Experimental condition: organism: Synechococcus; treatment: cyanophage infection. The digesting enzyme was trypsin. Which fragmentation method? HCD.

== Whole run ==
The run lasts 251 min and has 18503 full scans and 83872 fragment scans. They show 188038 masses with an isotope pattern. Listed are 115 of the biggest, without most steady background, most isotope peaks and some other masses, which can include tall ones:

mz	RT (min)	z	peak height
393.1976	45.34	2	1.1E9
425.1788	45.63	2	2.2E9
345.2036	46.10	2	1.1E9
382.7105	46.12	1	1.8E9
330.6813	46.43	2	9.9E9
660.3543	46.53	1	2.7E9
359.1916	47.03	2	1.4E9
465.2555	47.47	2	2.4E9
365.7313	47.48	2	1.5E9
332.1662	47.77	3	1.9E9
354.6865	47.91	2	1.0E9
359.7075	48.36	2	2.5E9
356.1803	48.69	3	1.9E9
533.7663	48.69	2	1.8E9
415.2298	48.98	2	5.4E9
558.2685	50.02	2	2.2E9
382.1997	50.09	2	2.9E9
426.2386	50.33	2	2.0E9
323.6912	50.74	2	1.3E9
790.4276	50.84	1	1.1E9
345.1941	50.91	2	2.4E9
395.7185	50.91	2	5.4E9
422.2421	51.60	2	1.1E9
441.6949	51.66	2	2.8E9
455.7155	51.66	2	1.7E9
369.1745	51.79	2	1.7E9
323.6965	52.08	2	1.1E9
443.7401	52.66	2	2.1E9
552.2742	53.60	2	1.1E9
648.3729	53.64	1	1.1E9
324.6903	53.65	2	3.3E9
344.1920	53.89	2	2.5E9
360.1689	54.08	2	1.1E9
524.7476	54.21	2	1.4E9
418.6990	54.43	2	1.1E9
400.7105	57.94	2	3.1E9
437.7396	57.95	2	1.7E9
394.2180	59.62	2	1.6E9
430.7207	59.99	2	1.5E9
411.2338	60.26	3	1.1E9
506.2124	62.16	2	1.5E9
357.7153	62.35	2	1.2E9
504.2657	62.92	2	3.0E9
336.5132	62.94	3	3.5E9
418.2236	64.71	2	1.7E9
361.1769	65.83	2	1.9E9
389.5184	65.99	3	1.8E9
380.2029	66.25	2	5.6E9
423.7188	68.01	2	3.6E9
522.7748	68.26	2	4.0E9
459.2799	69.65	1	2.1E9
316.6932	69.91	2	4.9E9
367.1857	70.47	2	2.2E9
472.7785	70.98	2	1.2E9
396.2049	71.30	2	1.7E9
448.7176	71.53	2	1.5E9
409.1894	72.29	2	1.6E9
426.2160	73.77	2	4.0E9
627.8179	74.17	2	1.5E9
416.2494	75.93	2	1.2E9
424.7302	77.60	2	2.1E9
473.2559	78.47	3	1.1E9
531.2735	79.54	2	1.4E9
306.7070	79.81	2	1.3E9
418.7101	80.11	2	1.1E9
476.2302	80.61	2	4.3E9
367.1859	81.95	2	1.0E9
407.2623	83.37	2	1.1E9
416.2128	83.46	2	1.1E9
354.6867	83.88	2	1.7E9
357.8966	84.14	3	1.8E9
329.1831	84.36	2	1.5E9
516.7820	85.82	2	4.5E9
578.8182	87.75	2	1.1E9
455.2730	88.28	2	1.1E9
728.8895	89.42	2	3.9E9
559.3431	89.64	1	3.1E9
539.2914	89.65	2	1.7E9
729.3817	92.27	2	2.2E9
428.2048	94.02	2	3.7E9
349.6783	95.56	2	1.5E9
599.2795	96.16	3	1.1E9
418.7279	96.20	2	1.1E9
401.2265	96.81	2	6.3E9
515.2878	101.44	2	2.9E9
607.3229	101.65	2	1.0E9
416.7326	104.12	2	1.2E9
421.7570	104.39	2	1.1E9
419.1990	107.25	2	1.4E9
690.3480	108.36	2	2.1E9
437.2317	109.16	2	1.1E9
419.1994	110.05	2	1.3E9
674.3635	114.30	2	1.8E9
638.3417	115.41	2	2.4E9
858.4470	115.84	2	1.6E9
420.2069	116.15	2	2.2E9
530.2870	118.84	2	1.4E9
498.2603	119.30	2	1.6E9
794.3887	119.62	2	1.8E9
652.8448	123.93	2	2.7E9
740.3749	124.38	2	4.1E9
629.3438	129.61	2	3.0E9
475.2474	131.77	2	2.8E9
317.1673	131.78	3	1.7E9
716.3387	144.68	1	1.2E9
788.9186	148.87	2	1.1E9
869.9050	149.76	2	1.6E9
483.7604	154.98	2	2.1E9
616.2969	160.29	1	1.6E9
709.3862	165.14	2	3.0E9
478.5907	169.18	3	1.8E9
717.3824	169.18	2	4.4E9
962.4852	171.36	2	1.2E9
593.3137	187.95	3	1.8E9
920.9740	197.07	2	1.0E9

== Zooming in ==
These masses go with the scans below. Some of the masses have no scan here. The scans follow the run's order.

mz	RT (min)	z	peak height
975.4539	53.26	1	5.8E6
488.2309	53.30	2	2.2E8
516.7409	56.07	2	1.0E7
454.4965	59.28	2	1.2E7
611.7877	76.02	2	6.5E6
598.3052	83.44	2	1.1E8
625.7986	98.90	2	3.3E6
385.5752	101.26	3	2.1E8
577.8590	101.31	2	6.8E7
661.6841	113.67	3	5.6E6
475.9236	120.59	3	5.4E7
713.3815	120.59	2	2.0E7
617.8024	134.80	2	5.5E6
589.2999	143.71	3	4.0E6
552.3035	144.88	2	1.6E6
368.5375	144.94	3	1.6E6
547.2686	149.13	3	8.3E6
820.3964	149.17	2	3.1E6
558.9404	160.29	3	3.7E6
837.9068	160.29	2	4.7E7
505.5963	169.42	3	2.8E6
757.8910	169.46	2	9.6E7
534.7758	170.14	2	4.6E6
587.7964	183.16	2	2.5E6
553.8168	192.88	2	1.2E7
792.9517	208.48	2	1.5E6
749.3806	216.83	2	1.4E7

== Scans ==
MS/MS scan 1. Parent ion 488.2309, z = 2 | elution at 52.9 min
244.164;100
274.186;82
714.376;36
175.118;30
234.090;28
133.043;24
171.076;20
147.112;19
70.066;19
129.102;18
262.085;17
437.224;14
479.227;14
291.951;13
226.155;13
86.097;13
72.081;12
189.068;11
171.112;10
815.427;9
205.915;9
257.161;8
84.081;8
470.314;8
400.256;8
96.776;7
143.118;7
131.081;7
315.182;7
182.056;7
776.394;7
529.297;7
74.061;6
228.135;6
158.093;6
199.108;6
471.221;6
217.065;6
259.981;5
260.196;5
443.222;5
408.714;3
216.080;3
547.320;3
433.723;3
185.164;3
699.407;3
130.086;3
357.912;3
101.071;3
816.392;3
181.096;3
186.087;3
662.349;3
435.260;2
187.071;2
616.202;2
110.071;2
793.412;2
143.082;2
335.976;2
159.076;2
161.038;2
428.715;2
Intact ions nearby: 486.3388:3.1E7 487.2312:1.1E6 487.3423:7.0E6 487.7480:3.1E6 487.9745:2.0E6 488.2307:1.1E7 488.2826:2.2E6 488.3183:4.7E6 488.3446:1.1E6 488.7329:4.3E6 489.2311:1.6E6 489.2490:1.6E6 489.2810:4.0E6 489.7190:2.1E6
Peak labels: y2 = 244.16 | y7 = 714.38 | a2 = 234.09 | a1 = 133.04 | y1 = 147.11 | imm(P) = 70.07 | y1-H2O = 129.10 | b2 = 262.09 | p-H2O^2 = 479.23 | y2-H2O = 226.16 | imm(V) = 72.08 | y8 = 815.43 | imm(K-NH3) = 84.08 | y4 = 400.26 | internal TG-CO = 131.08 | y5 = 529.30 | imm(T) = 74.06 | internal GQ-CO = 158.09 | y1-NH3 = 130.09 | imm(Q) = 101.07 | internal GQ = 186.09 | internal EG = 187.07 | b6-NH3 = 616.20 | internal TG = 159.08
Best hit: C(cam)TGQEGVPK - 99%

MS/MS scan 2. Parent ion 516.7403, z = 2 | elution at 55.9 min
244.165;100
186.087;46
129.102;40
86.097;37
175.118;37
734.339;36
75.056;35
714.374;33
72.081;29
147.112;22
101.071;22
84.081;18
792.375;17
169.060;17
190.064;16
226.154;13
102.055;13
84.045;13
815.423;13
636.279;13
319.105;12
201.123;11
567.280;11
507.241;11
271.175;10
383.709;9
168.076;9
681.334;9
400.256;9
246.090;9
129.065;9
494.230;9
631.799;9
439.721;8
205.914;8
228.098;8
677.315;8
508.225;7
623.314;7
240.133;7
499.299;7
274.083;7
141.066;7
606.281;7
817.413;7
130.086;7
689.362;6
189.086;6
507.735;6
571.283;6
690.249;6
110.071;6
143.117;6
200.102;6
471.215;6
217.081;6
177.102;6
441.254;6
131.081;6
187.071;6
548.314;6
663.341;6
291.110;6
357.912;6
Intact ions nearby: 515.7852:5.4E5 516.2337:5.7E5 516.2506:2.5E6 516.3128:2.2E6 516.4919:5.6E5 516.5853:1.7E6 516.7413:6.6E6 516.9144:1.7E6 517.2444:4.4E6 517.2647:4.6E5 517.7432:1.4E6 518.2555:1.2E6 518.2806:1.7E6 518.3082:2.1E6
Compared with scan 1, the neutral mass is about 57.02 Da heavier. Recurring here: that scan's y1, y2, y4, y7 and y8. Moved by the same mass: that scan's b2 to 319.11.
Peak labels: y2 = 244.17 | y1-H2O = 129.10 | y7 = 714.37 | imm(V) = 72.08 | y1 = 147.11 | imm(Q) = 101.07 | imm(K-NH3) = 84.08 | a1 = 190.06 | y2-H2O = 226.15 | imm(E) = 102.06 | imm(E-H2O) = 84.05 | y8 = 815.42 | b2 = 319.11 | y4 = 400.26 | p-NH3^2 = 508.23 | y1-NH3 = 130.09 | p-H2O^2 = 507.74 | b6 = 690.25 | a2 = 291.11
Best hit: (cam)-C(cam)TGQEGVPK - 90%

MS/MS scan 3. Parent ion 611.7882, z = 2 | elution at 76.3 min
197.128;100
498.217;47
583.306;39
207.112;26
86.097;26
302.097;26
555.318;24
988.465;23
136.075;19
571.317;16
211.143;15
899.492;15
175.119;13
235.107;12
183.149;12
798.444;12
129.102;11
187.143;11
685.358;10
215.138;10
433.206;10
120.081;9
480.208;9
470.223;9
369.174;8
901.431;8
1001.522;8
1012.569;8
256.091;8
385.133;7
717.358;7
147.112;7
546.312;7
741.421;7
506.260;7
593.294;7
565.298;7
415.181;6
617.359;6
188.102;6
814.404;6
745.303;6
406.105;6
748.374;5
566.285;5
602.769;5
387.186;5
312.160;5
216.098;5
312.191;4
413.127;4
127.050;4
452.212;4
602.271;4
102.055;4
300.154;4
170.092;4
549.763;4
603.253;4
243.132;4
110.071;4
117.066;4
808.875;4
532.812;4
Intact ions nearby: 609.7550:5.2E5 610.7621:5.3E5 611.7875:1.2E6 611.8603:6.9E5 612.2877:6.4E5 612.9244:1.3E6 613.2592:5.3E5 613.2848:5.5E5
Peak labels: a2 = 207.11 | y9 = 988.47 | imm(Y) = 136.08 | y5 = 571.32 | y1 = 175.12 | b2 = 235.11 | y6 = 685.36 | y8 = 901.43 | y7 = 814.40 | imm(E) = 102.06
Best hit: AYSSENPEAVR - 99%

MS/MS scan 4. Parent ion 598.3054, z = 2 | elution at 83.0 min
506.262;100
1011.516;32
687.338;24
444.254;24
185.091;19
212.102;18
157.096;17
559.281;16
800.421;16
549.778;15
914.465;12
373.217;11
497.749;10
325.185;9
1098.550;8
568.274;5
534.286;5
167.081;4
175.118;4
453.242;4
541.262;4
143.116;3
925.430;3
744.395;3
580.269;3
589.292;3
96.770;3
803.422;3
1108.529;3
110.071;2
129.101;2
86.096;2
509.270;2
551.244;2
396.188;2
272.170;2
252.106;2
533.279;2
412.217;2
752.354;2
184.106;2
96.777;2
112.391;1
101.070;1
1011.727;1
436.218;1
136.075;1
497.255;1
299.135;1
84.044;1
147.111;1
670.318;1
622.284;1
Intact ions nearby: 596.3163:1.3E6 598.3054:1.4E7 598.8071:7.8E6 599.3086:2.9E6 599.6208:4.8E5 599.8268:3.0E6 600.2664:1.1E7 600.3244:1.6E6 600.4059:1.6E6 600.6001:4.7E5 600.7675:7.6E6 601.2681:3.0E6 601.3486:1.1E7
Peak labels: y9^2 = 506.26 | y9 = 1011.52 | y6 = 687.34 | y4 = 444.25 | b2 = 185.09 | internal PN = 212.10 | a2 = 157.10 | y5 = 559.28 | y7 = 800.42 | y10^2 = 549.78 | y8 = 914.47 | y3 = 373.22 | y9-NH3^2 = 497.75 | internal PNL = 325.19 | y10 = 1098.55 | internal PNLQD = 568.27 | b2-H2O = 167.08 | y1 = 175.12 | internal PNLQ = 453.24 | imm(L/I) = 86.10 | b5 = 509.27 | b4 = 396.19 | internal SPNL = 412.22 | b7 = 752.35 | internal PN-CO = 184.11 | imm(Q) = 101.07 | y9-H2O^2 = 497.26 | internal SPN = 299.14 | imm(Q-NH3) = 84.04 | y6-NH3 = 670.32
Best hit: PSPNLQDAPTR - 99%

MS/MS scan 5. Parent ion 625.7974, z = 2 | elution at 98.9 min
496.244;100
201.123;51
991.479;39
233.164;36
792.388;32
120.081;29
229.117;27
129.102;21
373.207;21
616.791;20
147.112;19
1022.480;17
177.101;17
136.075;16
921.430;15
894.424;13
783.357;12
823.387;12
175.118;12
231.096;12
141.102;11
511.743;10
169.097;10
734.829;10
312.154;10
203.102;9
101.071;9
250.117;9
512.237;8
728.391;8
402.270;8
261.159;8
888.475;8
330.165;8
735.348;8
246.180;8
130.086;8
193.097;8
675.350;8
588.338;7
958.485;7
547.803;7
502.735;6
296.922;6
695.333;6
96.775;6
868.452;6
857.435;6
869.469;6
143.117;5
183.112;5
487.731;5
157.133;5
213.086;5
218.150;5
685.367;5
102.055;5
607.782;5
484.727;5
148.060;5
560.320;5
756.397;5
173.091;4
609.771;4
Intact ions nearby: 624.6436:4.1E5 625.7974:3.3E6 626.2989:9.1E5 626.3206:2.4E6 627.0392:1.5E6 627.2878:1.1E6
Peak labels: a2 = 201.12 | y8 = 792.39 | b2 = 229.12 | y1-H2O = 129.10 | p-H2O^2 = 616.79 | y1 = 147.11 | y10 = 1022.48 | y9 = 921.43 | y10^2 = 511.74 | b3-H2O = 312.15 | y8-CH4SO = 728.39 | y4 = 402.27 | b3 = 330.17 | y2 = 246.18 | y1-NH3 = 130.09 | y6 = 588.34 | y10-CH4SO = 958.49 | y10-H2O^2 = 502.74 | y9-CH4SO = 857.44 | imm(E) = 102.06
Best hit: DLTEGM(ox)ADGVVK - 99%
Probable co-eluting peptide: FIPAQNEAYAK, 2+, precursor 626.32. Ions: y2 = 218.15 | b2 = 261.16 | y6 = 695.33 | y7 = 823.39 | y8 = 894.42 | y9 = 991.48

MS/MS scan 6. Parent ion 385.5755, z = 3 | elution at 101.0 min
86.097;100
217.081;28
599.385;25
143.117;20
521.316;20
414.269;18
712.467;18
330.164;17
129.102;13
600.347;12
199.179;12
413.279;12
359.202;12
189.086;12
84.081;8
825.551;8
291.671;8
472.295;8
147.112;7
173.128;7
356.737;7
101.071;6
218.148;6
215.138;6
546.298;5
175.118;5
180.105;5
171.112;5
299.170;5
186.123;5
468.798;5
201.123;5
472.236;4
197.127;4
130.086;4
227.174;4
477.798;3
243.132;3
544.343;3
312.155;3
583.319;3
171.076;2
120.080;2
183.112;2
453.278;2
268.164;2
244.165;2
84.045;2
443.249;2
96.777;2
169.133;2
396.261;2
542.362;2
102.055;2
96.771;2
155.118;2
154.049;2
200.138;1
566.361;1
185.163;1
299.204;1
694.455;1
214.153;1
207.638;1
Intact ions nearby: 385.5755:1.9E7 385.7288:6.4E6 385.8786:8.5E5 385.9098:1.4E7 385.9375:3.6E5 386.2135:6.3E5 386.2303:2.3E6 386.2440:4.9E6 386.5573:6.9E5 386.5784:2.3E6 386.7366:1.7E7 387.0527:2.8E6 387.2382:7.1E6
Peak labels: imm(L/I) = 86.10 | internal SE = 217.08 | y6 = 599.39 | internal LG-CO = 143.12 | y10^2 = 521.32 | y4 = 414.27 | y7 = 712.47 | b3 = 330.16 | y1-H2O = 129.10 | internal LL-CO = 199.18 | y8^2 = 413.28 | internal SE-CO = 189.09 | imm(K-NH3) = 84.08 | y8 = 825.55 | y1 = 147.11 | a2 = 173.13 | y7^2 = 356.74 | y2 = 218.15 | internal EL-CO = 215.14 | internal LG = 171.11 | internal GK = 186.12 | y9-H2O^2 = 468.80 | b2 = 201.12 | internal PV = 197.13 | y1-NH3 = 130.09 | internal LL = 227.17 | y9^2 = 477.80 | internal EL = 243.13 | b3-H2O = 312.16 | b2-H2O = 183.11 | internal PVA = 268.16 | imm(E-H2O) = 84.05 | b4 = 443.25 | internal PV-CO = 169.13 | y4-H2O = 396.26 | y5 = 542.36 | imm(E) = 102.06 | y2-H2O = 200.14 | y3-H2O = 299.20 | y4^2 = 207.64
Best hit: LSELLGKPVAK - 99%

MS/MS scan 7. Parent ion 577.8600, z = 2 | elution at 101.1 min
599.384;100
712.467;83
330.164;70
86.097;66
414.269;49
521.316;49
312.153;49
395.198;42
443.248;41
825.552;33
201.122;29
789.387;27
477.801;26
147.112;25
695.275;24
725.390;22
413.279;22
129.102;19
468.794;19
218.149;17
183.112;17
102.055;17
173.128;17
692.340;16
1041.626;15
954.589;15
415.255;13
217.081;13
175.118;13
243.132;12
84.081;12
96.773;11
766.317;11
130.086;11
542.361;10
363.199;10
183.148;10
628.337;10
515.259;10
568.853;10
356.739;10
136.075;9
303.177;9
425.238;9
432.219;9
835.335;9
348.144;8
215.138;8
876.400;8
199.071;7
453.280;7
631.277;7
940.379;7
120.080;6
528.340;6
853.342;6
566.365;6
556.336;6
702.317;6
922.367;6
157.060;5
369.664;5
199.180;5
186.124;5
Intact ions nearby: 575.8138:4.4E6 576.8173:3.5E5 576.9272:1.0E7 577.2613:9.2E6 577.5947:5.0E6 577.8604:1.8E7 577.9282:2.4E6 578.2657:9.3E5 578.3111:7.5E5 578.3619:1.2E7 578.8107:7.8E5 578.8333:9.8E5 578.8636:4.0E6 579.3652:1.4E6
Same neutral mass as scan 6, in a different charge state and at about the same time. Recurring here: that scan's y5, y6, y7, y7^2, y8, y8^2, y9^2 and y10^2.
Peak labels: y6 = 599.38 | y7 = 712.47 | b3 = 330.16 | imm(L/I) = 86.10 | y4 = 414.27 | y10^2 = 521.32 | b3-H2O = 312.15 | b4 = 443.25 | y8 = 825.55 | b2 = 201.12 | y9^2 = 477.80 | y1 = 147.11 | y8^2 = 413.28 | y1-H2O = 129.10 | y9-H2O^2 = 468.79 | y2 = 218.15 | b2-H2O = 183.11 | imm(E) = 102.06 | a2 = 173.13 | y10 = 1041.63 | y9 = 954.59 | a4 = 415.26 | internal SE = 217.08 | internal EL = 243.13 | imm(K-NH3) = 84.08 | y1-NH3 = 130.09 | y5 = 542.36 | p-H2O^2 = 568.85 | y7^2 = 356.74 | b4-H2O = 425.24 | internal EL-CO = 215.14 | internal SE-H2O = 199.07 | a5 = 528.34 | b5 = 556.34 | internal GK = 186.12
Best hit: LSELLGKPVAK - 99%
Probable co-eluting peptide: M(ox)RFEDASSPLM(ox)EQR, 3+, precursor 576.93. Ions: y1 = 175.12 | y2 = 303.18 | y3 = 432.22 | y5 = 692.34 | b5 = 695.28 | b6 = 766.32 | y6 = 789.39 | b7 = 853.34 | b8 = 940.38

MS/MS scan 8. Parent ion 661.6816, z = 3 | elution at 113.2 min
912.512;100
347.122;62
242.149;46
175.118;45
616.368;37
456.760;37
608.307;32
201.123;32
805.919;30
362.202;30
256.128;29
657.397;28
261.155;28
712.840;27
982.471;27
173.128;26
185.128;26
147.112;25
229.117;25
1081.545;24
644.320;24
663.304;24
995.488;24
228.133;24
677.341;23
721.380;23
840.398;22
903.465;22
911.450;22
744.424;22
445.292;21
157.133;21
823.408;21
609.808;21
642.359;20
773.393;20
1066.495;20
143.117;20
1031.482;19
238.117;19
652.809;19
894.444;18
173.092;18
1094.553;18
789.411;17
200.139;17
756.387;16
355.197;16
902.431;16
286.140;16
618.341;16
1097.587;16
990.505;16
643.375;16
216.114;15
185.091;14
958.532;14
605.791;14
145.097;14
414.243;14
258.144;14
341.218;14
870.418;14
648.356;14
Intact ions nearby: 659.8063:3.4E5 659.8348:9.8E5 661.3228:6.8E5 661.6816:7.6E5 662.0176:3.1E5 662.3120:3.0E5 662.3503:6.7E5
Peak labels: y8 = 912.51 | y8^2 = 456.76 | y15^2 = 805.92 | b3-H2O = 256.13 | y5 = 657.40 | y1 = 147.11 | b7 = 644.32 | y6 = 744.42 | b2 = 173.09 | y14^2 = 756.39 | b4-H2O = 355.20 | internal DGL = 286.14 | y10 = 1097.59 | a2 = 145.10
Best hit: ATTVVDGLEGQPASPEK(cam)VK - 60% or ATTVVDGLEGQPASPE(cam)KVK - 15%

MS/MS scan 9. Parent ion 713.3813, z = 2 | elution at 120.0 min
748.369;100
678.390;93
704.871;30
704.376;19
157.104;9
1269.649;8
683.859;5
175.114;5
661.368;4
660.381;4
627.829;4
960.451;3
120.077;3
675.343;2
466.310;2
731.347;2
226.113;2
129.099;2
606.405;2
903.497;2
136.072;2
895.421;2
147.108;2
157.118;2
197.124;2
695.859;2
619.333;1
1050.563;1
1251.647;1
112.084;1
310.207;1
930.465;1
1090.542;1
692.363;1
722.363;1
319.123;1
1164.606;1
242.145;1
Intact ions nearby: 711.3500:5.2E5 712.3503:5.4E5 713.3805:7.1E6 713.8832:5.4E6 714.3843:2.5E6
Peak labels: y6 = 748.37 | b6 = 678.39 | p-NH3^2 = 704.87 | p-H2O^2 = 704.38 | y11 = 1269.65 | b6-NH3 = 661.37 | b6-H2O = 660.38 | y8 = 960.45 | b4 = 466.31 | y6-NH3 = 731.35 | b8 = 903.50 | b9 = 1050.56 | b11 = 1251.65 | b10 = 1164.61
Best hit: RPVLPDPQFNSR - 99%

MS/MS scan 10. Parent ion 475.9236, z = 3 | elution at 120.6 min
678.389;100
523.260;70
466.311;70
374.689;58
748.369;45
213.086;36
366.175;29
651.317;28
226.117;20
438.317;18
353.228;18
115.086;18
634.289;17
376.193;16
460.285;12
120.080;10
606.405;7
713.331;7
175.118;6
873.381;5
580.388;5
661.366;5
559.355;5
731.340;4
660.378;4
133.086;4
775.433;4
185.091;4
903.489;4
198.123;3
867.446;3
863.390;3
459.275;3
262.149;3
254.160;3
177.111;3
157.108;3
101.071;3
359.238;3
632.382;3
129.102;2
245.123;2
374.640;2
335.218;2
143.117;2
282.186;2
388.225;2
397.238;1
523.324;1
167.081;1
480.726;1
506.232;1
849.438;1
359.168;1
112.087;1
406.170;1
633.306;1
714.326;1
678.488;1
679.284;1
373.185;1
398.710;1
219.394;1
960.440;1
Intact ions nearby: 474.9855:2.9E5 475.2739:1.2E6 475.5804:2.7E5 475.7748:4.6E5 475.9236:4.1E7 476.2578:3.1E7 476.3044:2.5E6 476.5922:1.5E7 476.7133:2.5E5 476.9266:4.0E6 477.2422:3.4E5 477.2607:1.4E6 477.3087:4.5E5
The same neutral mass as scan 9, at another charge. The peaks in common include that scan's b4, b6, y6 and y8.
Peak labels: b6 = 678.39 | y4 = 523.26 | b4 = 466.31 | y6^2 = 374.69 | y6 = 748.37 | internal PD = 213.09 | y6-NH3^2 = 366.18 | y5 = 651.32 | internal PQ = 226.12 | a4 = 438.32 | b3 = 353.23 | y5-NH3 = 634.29 | y3 = 376.19 | imm(F) = 120.08 | y1 = 175.12 | b6-NH3 = 661.37 | y6-NH3 = 731.34 | b6-H2O = 660.38 | internal PD-CO = 185.09 | internal PQ-CO = 198.12 | y7 = 863.39 | y2 = 262.15 | b2 = 254.16 | y1-H2O = 157.11 | imm(Q) = 101.07 | y2-NH3 = 245.12 | b3-H2O = 335.22 | b5^2 = 282.19 | b7^2 = 388.23 | y8^2 = 480.73 | y4-NH3 = 506.23 | y3-NH3 = 359.17 | imm(R-NH3) = 112.09 | y5-H2O = 633.31 | internal PQF = 373.19 | y8 = 960.44
Best hit: RPVLPDPQFNSR - 99%

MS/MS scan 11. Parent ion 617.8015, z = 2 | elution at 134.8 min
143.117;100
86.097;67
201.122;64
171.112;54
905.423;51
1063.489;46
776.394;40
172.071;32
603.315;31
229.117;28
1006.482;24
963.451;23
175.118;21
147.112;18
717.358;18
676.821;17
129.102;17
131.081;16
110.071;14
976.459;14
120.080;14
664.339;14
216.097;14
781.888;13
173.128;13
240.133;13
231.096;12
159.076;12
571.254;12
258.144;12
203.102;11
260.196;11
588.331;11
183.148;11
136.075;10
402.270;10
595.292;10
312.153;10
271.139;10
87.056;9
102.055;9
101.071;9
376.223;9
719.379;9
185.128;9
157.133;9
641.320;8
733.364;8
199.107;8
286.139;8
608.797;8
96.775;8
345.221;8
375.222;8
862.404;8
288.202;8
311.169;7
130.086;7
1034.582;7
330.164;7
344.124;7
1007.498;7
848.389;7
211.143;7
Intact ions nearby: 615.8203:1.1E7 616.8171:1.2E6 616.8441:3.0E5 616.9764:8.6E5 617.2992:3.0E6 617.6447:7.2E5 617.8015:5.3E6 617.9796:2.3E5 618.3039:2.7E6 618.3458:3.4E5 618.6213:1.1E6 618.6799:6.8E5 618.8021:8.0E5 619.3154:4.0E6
Against scan 5, this peptide measures about 15.99 Da lighter. Recurring here: that scan's b2, b3, y1, y4 and y6. Shifted by that mass: that scan's y8 to 776.39, y10 to 1006.48.
Peak labels: imm(L/I) = 86.10 | a2 = 201.12 | y8 = 776.39 | b2 = 229.12 | y10 = 1006.48 | y1 = 147.11 | y1-H2O = 129.10 | y6 = 588.33 | y4 = 402.27 | b3-H2O = 312.15 | imm(E) = 102.06 | y7 = 719.38 | p-H2O^2 = 608.80 | y1-NH3 = 130.09 | b3 = 330.16
Best hit: DLTEGMADGVVK - 99%

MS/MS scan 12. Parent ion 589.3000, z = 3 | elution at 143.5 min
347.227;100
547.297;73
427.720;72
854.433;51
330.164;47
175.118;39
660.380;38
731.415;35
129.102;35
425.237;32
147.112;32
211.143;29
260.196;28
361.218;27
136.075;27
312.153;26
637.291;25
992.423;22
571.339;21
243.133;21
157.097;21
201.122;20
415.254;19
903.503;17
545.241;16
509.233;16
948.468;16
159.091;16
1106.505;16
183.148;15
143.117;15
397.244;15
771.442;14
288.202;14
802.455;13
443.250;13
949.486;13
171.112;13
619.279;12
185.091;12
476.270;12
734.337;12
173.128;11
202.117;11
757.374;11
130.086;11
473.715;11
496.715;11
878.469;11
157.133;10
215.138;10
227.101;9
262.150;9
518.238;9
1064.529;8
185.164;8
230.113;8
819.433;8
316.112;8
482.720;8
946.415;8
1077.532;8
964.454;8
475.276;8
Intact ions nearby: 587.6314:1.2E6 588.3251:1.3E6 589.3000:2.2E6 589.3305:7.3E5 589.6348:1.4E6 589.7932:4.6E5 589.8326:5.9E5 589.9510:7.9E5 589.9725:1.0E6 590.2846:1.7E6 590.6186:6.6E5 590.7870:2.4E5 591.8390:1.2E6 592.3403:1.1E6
Peak labels: y4 = 547.30 | y1 = 175.12 | y5 = 660.38 | y6 = 731.42 | y3 = 361.22 | b5 = 637.29 | b2 = 243.13 | y8 = 903.50 | b10-NH3^2 = 545.24 | b4 = 509.23 | imm(W) = 159.09 | b10 = 1106.51 | y7 = 802.46 | y8-H2O^2 = 443.25 | b5-H2O = 619.28 | b6 = 734.34 | b8-H2O^2 = 473.72 | a2 = 215.14 | y2 = 262.15 | b9^2 = 518.24 | b8^2 = 482.72 | b8-H2O = 946.42
Best hit: EIHEQPETAALWVSR - 99%

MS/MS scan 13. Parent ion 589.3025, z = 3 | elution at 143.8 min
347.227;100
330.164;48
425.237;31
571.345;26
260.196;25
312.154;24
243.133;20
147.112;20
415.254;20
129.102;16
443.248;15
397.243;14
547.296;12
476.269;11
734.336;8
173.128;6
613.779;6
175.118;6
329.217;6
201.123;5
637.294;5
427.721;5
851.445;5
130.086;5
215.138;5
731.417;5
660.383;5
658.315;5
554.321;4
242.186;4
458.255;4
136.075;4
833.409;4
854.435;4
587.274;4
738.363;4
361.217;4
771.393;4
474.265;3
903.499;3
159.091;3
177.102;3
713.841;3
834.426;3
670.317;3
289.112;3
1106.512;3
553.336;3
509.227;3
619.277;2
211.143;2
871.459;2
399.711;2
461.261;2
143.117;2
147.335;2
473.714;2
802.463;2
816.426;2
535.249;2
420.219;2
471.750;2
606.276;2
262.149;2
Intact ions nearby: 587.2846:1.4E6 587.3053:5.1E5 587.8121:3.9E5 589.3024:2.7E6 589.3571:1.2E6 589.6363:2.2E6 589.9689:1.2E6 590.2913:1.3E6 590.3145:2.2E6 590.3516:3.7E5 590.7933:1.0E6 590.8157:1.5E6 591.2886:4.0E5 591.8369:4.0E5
The same precursor as scan 12 and at about the same time. Shared peaks include scan 12's b10, y1, y2, y3, y4, y5, y6 and y8.
Peak labels: b2 = 243.13 | y8-H2O^2 = 443.25 | y4 = 547.30 | b6 = 734.34 | y1 = 175.12 | b5 = 637.29 | a2 = 215.14 | y6 = 731.42 | y5 = 660.38 | y3 = 361.22 | y8 = 903.50 | imm(W) = 159.09 | b10 = 1106.51 | b4 = 509.23 | b5-H2O = 619.28 | b8-H2O^2 = 473.71 | y2 = 262.15
Best hit: EIHEQPETAALWVSR - 99%

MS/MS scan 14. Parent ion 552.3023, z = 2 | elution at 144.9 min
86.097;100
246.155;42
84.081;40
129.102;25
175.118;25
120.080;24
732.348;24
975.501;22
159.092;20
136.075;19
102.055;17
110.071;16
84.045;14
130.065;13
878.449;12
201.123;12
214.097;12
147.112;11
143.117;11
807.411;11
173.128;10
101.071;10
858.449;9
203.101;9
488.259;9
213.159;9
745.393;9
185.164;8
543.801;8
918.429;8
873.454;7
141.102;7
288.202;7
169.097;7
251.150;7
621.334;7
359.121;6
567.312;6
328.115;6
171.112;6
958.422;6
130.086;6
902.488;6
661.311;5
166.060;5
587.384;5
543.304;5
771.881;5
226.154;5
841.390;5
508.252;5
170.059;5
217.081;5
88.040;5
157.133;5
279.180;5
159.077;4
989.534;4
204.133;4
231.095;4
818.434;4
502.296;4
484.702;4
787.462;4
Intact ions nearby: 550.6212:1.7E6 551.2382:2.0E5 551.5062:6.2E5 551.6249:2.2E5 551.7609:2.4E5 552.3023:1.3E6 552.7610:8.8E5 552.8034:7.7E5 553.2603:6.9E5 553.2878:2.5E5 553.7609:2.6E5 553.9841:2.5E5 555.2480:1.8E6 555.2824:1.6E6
Peak labels: imm(L/I) = 86.10 | y2 = 246.16 | imm(K-NH3) = 84.08 | y1 = 175.12 | imm(F) = 120.08 | y8 = 975.50 | imm(W) = 159.09 | y7 = 878.45 | y6 = 807.41 | b7 = 858.45 | y8^2 = 488.26 | internal PA-CO = 141.10 | internal PA = 169.10 | y5 = 621.33 | b2 = 226.15 | y4 = 508.25 | imm(D) = 88.04 | b3-H2O = 279.18
Best hit: KPAWLFDAR - 99%

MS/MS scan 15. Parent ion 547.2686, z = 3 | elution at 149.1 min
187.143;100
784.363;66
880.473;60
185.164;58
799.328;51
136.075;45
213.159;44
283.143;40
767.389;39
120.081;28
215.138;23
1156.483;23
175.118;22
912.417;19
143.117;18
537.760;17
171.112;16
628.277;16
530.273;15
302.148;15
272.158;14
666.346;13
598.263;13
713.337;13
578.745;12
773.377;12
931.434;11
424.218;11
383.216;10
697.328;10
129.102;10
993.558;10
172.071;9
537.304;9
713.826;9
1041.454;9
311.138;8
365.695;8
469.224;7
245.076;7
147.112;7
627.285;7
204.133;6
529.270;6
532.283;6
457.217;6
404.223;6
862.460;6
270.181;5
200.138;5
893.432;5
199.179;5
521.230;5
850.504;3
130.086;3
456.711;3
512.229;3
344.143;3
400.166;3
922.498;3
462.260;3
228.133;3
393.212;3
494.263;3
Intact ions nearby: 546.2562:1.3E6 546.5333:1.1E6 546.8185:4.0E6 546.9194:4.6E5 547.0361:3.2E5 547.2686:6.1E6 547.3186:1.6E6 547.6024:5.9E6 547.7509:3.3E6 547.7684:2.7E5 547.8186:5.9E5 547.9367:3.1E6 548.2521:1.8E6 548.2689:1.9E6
Peak labels: a2 = 187.14 | b9-H2O = 880.47 | y7 = 799.33 | b2 = 215.14 | y10 = 1156.48 | y1 = 175.12 | y8 = 912.42 | y11^2 = 628.28 | b3 = 272.16 | y13^2 = 713.34 | y10^2 = 578.75 | y3 = 383.22 | y9 = 1041.45 | y5 = 627.29 | internal GLV = 270.18 | y9^2 = 521.23 | y8^2 = 456.71 | y9-H2O^2 = 512.23 | internal VDE = 344.14 | y7^2 = 400.17
Best hit: TLGLVDELGDEDHAR - 99%

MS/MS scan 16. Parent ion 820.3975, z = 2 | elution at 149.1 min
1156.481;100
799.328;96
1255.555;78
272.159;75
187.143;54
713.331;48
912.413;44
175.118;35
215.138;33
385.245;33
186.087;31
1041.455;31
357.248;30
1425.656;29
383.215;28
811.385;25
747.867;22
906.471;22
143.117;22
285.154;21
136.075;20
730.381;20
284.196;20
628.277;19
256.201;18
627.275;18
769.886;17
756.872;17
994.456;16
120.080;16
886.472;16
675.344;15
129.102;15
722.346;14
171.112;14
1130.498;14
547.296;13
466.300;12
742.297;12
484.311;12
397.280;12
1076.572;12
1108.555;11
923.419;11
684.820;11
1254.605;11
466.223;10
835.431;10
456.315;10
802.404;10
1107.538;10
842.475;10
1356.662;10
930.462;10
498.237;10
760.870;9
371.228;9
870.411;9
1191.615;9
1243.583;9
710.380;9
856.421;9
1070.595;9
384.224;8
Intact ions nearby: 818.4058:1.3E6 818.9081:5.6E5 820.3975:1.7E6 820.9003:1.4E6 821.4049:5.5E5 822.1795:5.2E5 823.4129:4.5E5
The same neutral mass as scan 15, in a different charge state and at about the same time. Shared peaks include that scan's y3, y5, y7, y8, y9, y10, y11^2 and y13^2.
Peak labels: y10 = 1156.48 | y7 = 799.33 | y11 = 1255.56 | b3 = 272.16 | a2 = 187.14 | y13^2 = 713.33 | y8 = 912.41 | y1 = 175.12 | b2 = 215.14 | b4 = 385.25 | y9 = 1041.46 | a4 = 357.25 | y13 = 1425.66 | y3 = 383.22 | p-H2O^2 = 811.39 | internal LG-CO = 143.12 | internal LGL = 284.20 | y11^2 = 628.28 | y5 = 627.28 | internal LG = 171.11 | b5-H2O = 466.30 | b5 = 484.31 | y12^2 = 684.82 | a5 = 456.32 | y4 = 498.24 | y14-H2O^2 = 760.87
Best hit: TLGLVDELGDEDHAR - 99%
Probable co-eluting peptide: GQVVFLAADQM(ox)VTSR, 2+, precursor 819.42. Ions: b2 = 186.09 | b3 = 285.15 | b4 = 384.22 | y8 = 923.42 | y9 = 994.46 | y10 = 1107.54 | y11 = 1254.61

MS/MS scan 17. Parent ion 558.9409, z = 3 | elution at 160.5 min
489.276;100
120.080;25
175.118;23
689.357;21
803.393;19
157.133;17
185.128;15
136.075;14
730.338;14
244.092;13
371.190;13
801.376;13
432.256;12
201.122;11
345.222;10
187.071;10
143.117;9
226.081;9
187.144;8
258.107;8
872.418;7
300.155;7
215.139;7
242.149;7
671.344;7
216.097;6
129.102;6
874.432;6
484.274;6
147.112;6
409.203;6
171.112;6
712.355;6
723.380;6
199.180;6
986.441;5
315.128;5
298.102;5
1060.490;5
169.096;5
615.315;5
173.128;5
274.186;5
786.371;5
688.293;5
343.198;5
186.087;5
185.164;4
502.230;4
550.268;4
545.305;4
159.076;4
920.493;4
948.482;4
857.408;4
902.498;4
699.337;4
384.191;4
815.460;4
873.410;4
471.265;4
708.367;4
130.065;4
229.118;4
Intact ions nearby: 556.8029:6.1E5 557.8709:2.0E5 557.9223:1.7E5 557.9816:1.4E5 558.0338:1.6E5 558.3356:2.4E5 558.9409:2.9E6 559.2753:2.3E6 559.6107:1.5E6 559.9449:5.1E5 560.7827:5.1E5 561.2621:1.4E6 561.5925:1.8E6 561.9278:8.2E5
Peak labels: y5 = 489.28 | y1 = 175.12 | y7 = 689.36 | y8 = 803.39 | a2 = 157.13 | b2 = 185.13 | b7 = 730.34 | internal NE = 244.09 | b4 = 371.19 | b8 = 801.38 | y4 = 432.26 | y3 = 345.22 | internal GE = 187.07 | internal AV-CO = 143.12 | internal NE-H2O = 226.08 | internal AGE = 258.11 | b9 = 872.42 | internal GEL = 300.16 | b3 = 242.15 | y7-H2O = 671.34 | internal AGS = 216.10 | y9 = 874.43 | b5 = 484.27 | internal AV = 171.11 | internal ANE = 315.13 | y11 = 1060.49 | b6 = 615.32 | y2 = 274.19 | y8-NH3 = 786.37 | a4 = 343.20 | internal AN = 186.09 | internal SA = 159.08 | y9-NH3 = 857.41 | y5-H2O = 471.27
Best hit: LAGELMDAANEAGSAVR - 99%

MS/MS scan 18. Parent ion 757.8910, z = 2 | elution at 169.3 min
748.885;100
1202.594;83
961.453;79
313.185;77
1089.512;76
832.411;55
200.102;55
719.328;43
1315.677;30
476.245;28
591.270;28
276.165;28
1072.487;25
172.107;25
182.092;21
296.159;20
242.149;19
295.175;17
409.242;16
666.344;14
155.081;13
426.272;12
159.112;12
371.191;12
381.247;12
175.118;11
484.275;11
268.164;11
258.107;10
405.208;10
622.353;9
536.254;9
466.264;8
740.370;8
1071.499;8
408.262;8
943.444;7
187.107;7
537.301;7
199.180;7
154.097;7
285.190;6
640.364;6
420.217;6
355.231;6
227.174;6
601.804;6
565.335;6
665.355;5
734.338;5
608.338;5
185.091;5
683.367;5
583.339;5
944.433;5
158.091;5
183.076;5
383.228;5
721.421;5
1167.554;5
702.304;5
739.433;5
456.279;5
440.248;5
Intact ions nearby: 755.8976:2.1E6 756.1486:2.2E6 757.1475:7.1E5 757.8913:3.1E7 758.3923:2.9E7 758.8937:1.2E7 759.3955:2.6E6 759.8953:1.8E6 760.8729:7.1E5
Peak labels: p-H2O^2 = 748.89 | y10 = 1202.59 | y8 = 961.45 | b3 = 313.19 | y9 = 1089.51 | y7 = 832.41 | b2 = 200.10 | y6 = 719.33 | y11 = 1315.68 | y4 = 476.25 | y5 = 591.27 | y2 = 276.17 | y9-NH3 = 1072.49 | a2 = 172.11 | b2-H2O = 182.09 | b3-NH3 = 296.16 | internal LQ = 242.15 | b3-H2O = 295.18 | b4-NH3 = 409.24 | b6-NH3 = 666.34 | b4 = 426.27 | internal LQE = 371.19 | y1 = 175.12 | internal ILQE = 484.28 | internal QE = 258.11 | y3 = 405.21 | y9-H2O^2 = 536.25 | y9-H2O = 1071.50 | b4-H2O = 408.26 | y8-H2O = 943.44 | b5-NH3 = 537.30 | internal IL-CO = 199.18 | a3 = 285.19 | internal ILQ = 355.23 | internal IL = 227.17 | y10^2 = 601.80 | b6-H2O = 665.36 | b6 = 683.37 | y8-NH3 = 944.43 | y1-NH3 = 158.09 | b2-NH3 = 183.08 | y6-NH3 = 702.30
Best hit: QAILQELQDAETR - 99%

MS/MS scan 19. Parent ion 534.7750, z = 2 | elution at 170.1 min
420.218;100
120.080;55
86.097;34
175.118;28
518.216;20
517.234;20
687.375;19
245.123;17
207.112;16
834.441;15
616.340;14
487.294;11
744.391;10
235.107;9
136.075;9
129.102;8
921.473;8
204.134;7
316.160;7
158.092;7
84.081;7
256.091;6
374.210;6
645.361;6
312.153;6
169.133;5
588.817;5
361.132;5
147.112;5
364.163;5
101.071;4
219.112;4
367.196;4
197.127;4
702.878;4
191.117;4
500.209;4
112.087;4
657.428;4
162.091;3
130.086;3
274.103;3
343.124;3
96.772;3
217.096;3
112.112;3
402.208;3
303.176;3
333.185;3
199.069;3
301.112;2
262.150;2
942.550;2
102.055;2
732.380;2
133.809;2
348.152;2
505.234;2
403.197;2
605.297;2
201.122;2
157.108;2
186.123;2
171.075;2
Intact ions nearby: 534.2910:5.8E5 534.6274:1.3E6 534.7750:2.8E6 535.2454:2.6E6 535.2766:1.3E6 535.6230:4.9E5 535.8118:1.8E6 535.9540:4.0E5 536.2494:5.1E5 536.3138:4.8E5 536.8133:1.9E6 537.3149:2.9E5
Peak labels: imm(F) = 120.08 | imm(L/I) = 86.10 | y1 = 175.12 | y6 = 687.38 | a2 = 207.11 | y7 = 834.44 | y5 = 616.34 | y4 = 487.29 | b2 = 235.11 | y8 = 921.47 | y1-NH3 = 158.09 | y3 = 374.21 | b3-H2O = 364.16 | imm(Q) = 101.07 | internal FA = 219.11 | internal FA-CO = 191.12 | imm(R-NH3) = 112.09 | b2-H2O = 217.10 | y2 = 303.18 | imm(E) = 102.06 | internal FAE = 348.15 | y1-H2O = 157.11
Best hit: FSFAELAQR - 99%

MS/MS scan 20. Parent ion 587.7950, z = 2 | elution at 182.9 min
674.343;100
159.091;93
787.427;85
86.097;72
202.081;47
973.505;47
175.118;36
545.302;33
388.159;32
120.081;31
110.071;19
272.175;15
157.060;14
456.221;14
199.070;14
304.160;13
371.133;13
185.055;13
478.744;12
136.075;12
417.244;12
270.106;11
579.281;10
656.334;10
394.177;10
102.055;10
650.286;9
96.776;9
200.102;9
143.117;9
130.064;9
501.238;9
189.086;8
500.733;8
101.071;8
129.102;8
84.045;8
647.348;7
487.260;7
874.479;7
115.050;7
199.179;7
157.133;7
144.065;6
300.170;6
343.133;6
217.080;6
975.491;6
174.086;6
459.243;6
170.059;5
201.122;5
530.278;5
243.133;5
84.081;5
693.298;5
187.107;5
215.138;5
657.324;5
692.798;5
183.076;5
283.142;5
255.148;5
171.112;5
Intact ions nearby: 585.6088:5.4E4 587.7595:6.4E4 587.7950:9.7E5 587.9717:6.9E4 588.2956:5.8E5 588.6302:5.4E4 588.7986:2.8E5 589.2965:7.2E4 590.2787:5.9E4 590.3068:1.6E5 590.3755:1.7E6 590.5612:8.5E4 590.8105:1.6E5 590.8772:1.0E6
Peak labels: y5 = 674.34 | imm(W) = 159.09 | y6 = 787.43 | imm(L/I) = 86.10 | b2 = 202.08 | y7 = 973.51 | y1 = 175.12 | y4 = 545.30 | b3 = 388.16 | internal WL-CO = 272.18 | y2 = 304.16 | b3-NH3 = 371.13 | b2-NH3 = 185.06 | y7-NH3^2 = 478.74 | y3 = 417.24 | p-NH3^2 = 579.28 | y5-H2O = 656.33 | imm(E) = 102.06 | b4 = 501.24 | imm(Q) = 101.07 | imm(E-H2O) = 84.05 | y7^2 = 487.26 | internal WL = 300.17 | a2 = 174.09 | internal LE = 243.13 | internal LE-CO = 215.14
Best hit: SNWLEQLER - 99%

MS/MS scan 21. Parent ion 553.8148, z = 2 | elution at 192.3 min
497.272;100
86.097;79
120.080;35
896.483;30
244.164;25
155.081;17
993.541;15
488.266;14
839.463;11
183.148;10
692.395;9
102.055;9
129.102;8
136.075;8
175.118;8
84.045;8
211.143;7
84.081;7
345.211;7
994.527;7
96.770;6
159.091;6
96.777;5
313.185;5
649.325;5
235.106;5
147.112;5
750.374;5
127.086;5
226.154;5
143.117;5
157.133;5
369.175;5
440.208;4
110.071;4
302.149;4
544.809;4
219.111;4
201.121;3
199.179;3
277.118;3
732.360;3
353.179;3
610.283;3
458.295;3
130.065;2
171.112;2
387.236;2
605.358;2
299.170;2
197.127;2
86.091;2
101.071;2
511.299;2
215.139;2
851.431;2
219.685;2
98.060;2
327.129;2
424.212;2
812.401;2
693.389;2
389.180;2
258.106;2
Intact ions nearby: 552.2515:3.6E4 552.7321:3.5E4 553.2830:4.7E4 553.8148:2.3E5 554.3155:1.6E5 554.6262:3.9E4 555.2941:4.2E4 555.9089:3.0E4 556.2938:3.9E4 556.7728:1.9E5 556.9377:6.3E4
Peak labels: y9^2 = 497.27 | imm(L/I) = 86.10 | imm(F) = 120.08 | y8 = 896.48 | y2 = 244.16 | internal PG = 155.08 | y9 = 993.54 | y9-H2O^2 = 488.27 | y7 = 839.46 | a2 = 183.15 | y6 = 692.40 | y1-H2O = 129.10 | b2 = 211.14 | imm(K-NH3) = 84.08 | y3 = 345.21 | b6 = 649.33 | internal FS = 235.11 | y1 = 147.11 | internal PG-CO = 127.09 | y2-H2O = 226.15 | internal PGF = 302.15 | p-H2O^2 = 544.81 | y4 = 458.30 | y5 = 605.36 | internal LT-H2O = 197.13 | internal LT = 215.14 | internal PGFS = 389.18
Best hit: IPGFSFLTPK - 99%

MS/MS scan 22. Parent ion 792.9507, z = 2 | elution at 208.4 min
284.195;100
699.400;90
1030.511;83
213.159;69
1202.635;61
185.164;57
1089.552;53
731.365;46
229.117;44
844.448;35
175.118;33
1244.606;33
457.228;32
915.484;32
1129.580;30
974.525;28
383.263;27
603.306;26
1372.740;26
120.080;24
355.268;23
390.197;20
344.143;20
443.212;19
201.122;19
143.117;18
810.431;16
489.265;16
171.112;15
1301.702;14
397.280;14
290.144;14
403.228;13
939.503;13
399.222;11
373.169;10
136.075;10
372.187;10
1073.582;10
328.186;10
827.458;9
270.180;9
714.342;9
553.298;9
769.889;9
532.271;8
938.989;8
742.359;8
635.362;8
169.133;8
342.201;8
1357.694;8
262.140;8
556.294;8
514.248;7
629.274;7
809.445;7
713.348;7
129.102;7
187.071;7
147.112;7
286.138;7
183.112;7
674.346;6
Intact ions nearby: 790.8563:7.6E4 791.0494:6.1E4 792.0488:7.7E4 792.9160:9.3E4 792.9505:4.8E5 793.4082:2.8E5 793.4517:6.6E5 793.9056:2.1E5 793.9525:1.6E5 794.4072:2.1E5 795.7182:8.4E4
Peak labels: b3 = 284.20 | y6 = 699.40 | b2 = 213.16 | y10 = 1202.64 | a2 = 185.16 | y9 = 1089.55 | y8 = 974.53 | b4 = 383.26 | y12 = 1372.74 | imm(F) = 120.08 | a4 = 355.27 | y3 = 390.20 | internal VA-CO = 143.12 | y7-NH3 = 810.43 | y4 = 489.27 | internal VA = 171.11 | y11 = 1301.70 | internal AVLD = 399.22 | y3-NH3 = 373.17 | y3-H2O = 372.19 | internal VLD = 328.19 | y7 = 827.46 | internal VAV = 270.18 | internal PLVQD = 553.30 | y2 = 262.14 | y7-H2O = 809.45 | y1-H2O = 129.10 | y1 = 147.11
Best hit: LVAVLDFQPLVQDK - 99%
Probable co-eluting peptide: LDLDVDAIQAELDR, 2+, precursor 793.40. Ions: y1 = 175.12 | b2 = 229.12 | y2 = 290.14 | b3 = 342.20 | y3 = 403.23 | b4 = 457.23 | y4 = 532.27 | b5 = 556.29 | y5 = 603.31 | y6 = 731.37 | b7 = 742.36 | y7 = 844.45 | y8 = 915.48 | y9 = 1030.51 | y10 = 1129.58 | y11 = 1244.61 | y12 = 1357.69

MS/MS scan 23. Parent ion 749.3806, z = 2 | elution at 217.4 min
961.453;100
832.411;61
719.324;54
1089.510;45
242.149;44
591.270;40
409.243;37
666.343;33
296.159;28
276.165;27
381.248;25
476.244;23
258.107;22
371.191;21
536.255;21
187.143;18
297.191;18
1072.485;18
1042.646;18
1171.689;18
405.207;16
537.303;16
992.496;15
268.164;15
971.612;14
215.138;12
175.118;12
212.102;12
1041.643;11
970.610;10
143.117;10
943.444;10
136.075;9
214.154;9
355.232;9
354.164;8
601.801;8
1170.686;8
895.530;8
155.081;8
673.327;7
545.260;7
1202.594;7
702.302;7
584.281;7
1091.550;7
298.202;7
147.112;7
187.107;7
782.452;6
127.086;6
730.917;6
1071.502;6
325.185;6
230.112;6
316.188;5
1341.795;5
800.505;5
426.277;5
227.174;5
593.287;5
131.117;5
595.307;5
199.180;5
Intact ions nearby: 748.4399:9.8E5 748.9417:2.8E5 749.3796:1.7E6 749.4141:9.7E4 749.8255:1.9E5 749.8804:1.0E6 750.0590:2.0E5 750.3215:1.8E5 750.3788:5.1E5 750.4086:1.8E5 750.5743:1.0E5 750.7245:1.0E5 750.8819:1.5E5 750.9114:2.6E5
Relative to scan 18, this peptide measures about 17.02 Da lighter. The peaks in common include that scan's y4, y5, y6, y7, y8, y9, y10 and y10^2. Shifted by that mass: that scan's b3 to 296.16, b4 to 409.24, b6 to 666.34.
Peak labels: y8 = 961.45 | y7 = 832.41 | y6 = 719.32 | y9 = 1089.51 | internal LQ = 242.15 | y5 = 591.27 | b4 = 409.24 | b6 = 666.34 | b3 = 296.16 | y2 = 276.17 | a4 = 381.25 | y4 = 476.24 | internal QE = 258.11 | internal LQE = 371.19 | y9-H2O^2 = 536.26 | y9-NH3 = 1072.49 | y3 = 405.21 | b5 = 537.30 | a3 = 268.16 | y1 = 175.12 | y8-H2O = 943.44 | internal LQ-CO = 214.15 | internal ILQ = 355.23 | y10^2 = 601.80 | a2 = 155.08 | y9^2 = 545.26 | y10 = 1202.59 | y6-NH3 = 702.30 | y9-H2O = 1071.50 | internal QE-CO = 230.11 | internal IL = 227.17 | y10-NH3^2 = 593.29 | internal IL-CO = 199.18
Best hit: (pyro)-QAILQELQDAETR - 99%

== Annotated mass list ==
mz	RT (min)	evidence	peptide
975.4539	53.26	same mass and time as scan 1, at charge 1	C(cam)TGQEGVPK
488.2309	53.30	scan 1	C(cam)TGQEGVPK
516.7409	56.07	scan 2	(cam)-C(cam)TGQEGVPK
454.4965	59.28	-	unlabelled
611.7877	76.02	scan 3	AYSSENPEAVR
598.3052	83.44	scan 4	PSPNLQDAPTR
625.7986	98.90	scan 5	DLTEGM(ox)ADGVVK
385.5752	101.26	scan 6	LSELLGKPVAK
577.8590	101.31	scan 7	LSELLGKPVAK
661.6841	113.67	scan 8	ATTVVDGLEGQPASPEK(cam)VK (uncertain)
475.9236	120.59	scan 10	RPVLPDPQFNSR
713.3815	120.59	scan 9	RPVLPDPQFNSR
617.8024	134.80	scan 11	DLTEGMADGVVK
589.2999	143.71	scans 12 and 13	EIHEQPETAALWVSR
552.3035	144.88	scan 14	KPAWLFDAR
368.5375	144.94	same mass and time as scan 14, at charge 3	KPAWLFDAR
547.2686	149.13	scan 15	TLGLVDELGDEDHAR
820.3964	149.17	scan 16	TLGLVDELGDEDHAR
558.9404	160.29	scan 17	LAGELMDAANEAGSAVR
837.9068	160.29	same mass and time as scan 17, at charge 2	LAGELMDAANEAGSAVR
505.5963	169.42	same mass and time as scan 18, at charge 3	QAILQELQDAETR
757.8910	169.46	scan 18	QAILQELQDAETR
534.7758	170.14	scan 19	FSFAELAQR
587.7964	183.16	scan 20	SNWLEQLER
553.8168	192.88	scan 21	IPGFSFLTPK
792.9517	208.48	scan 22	LVAVLDFQPLVQDK
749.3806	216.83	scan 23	(pyro)-QAILQELQDAETR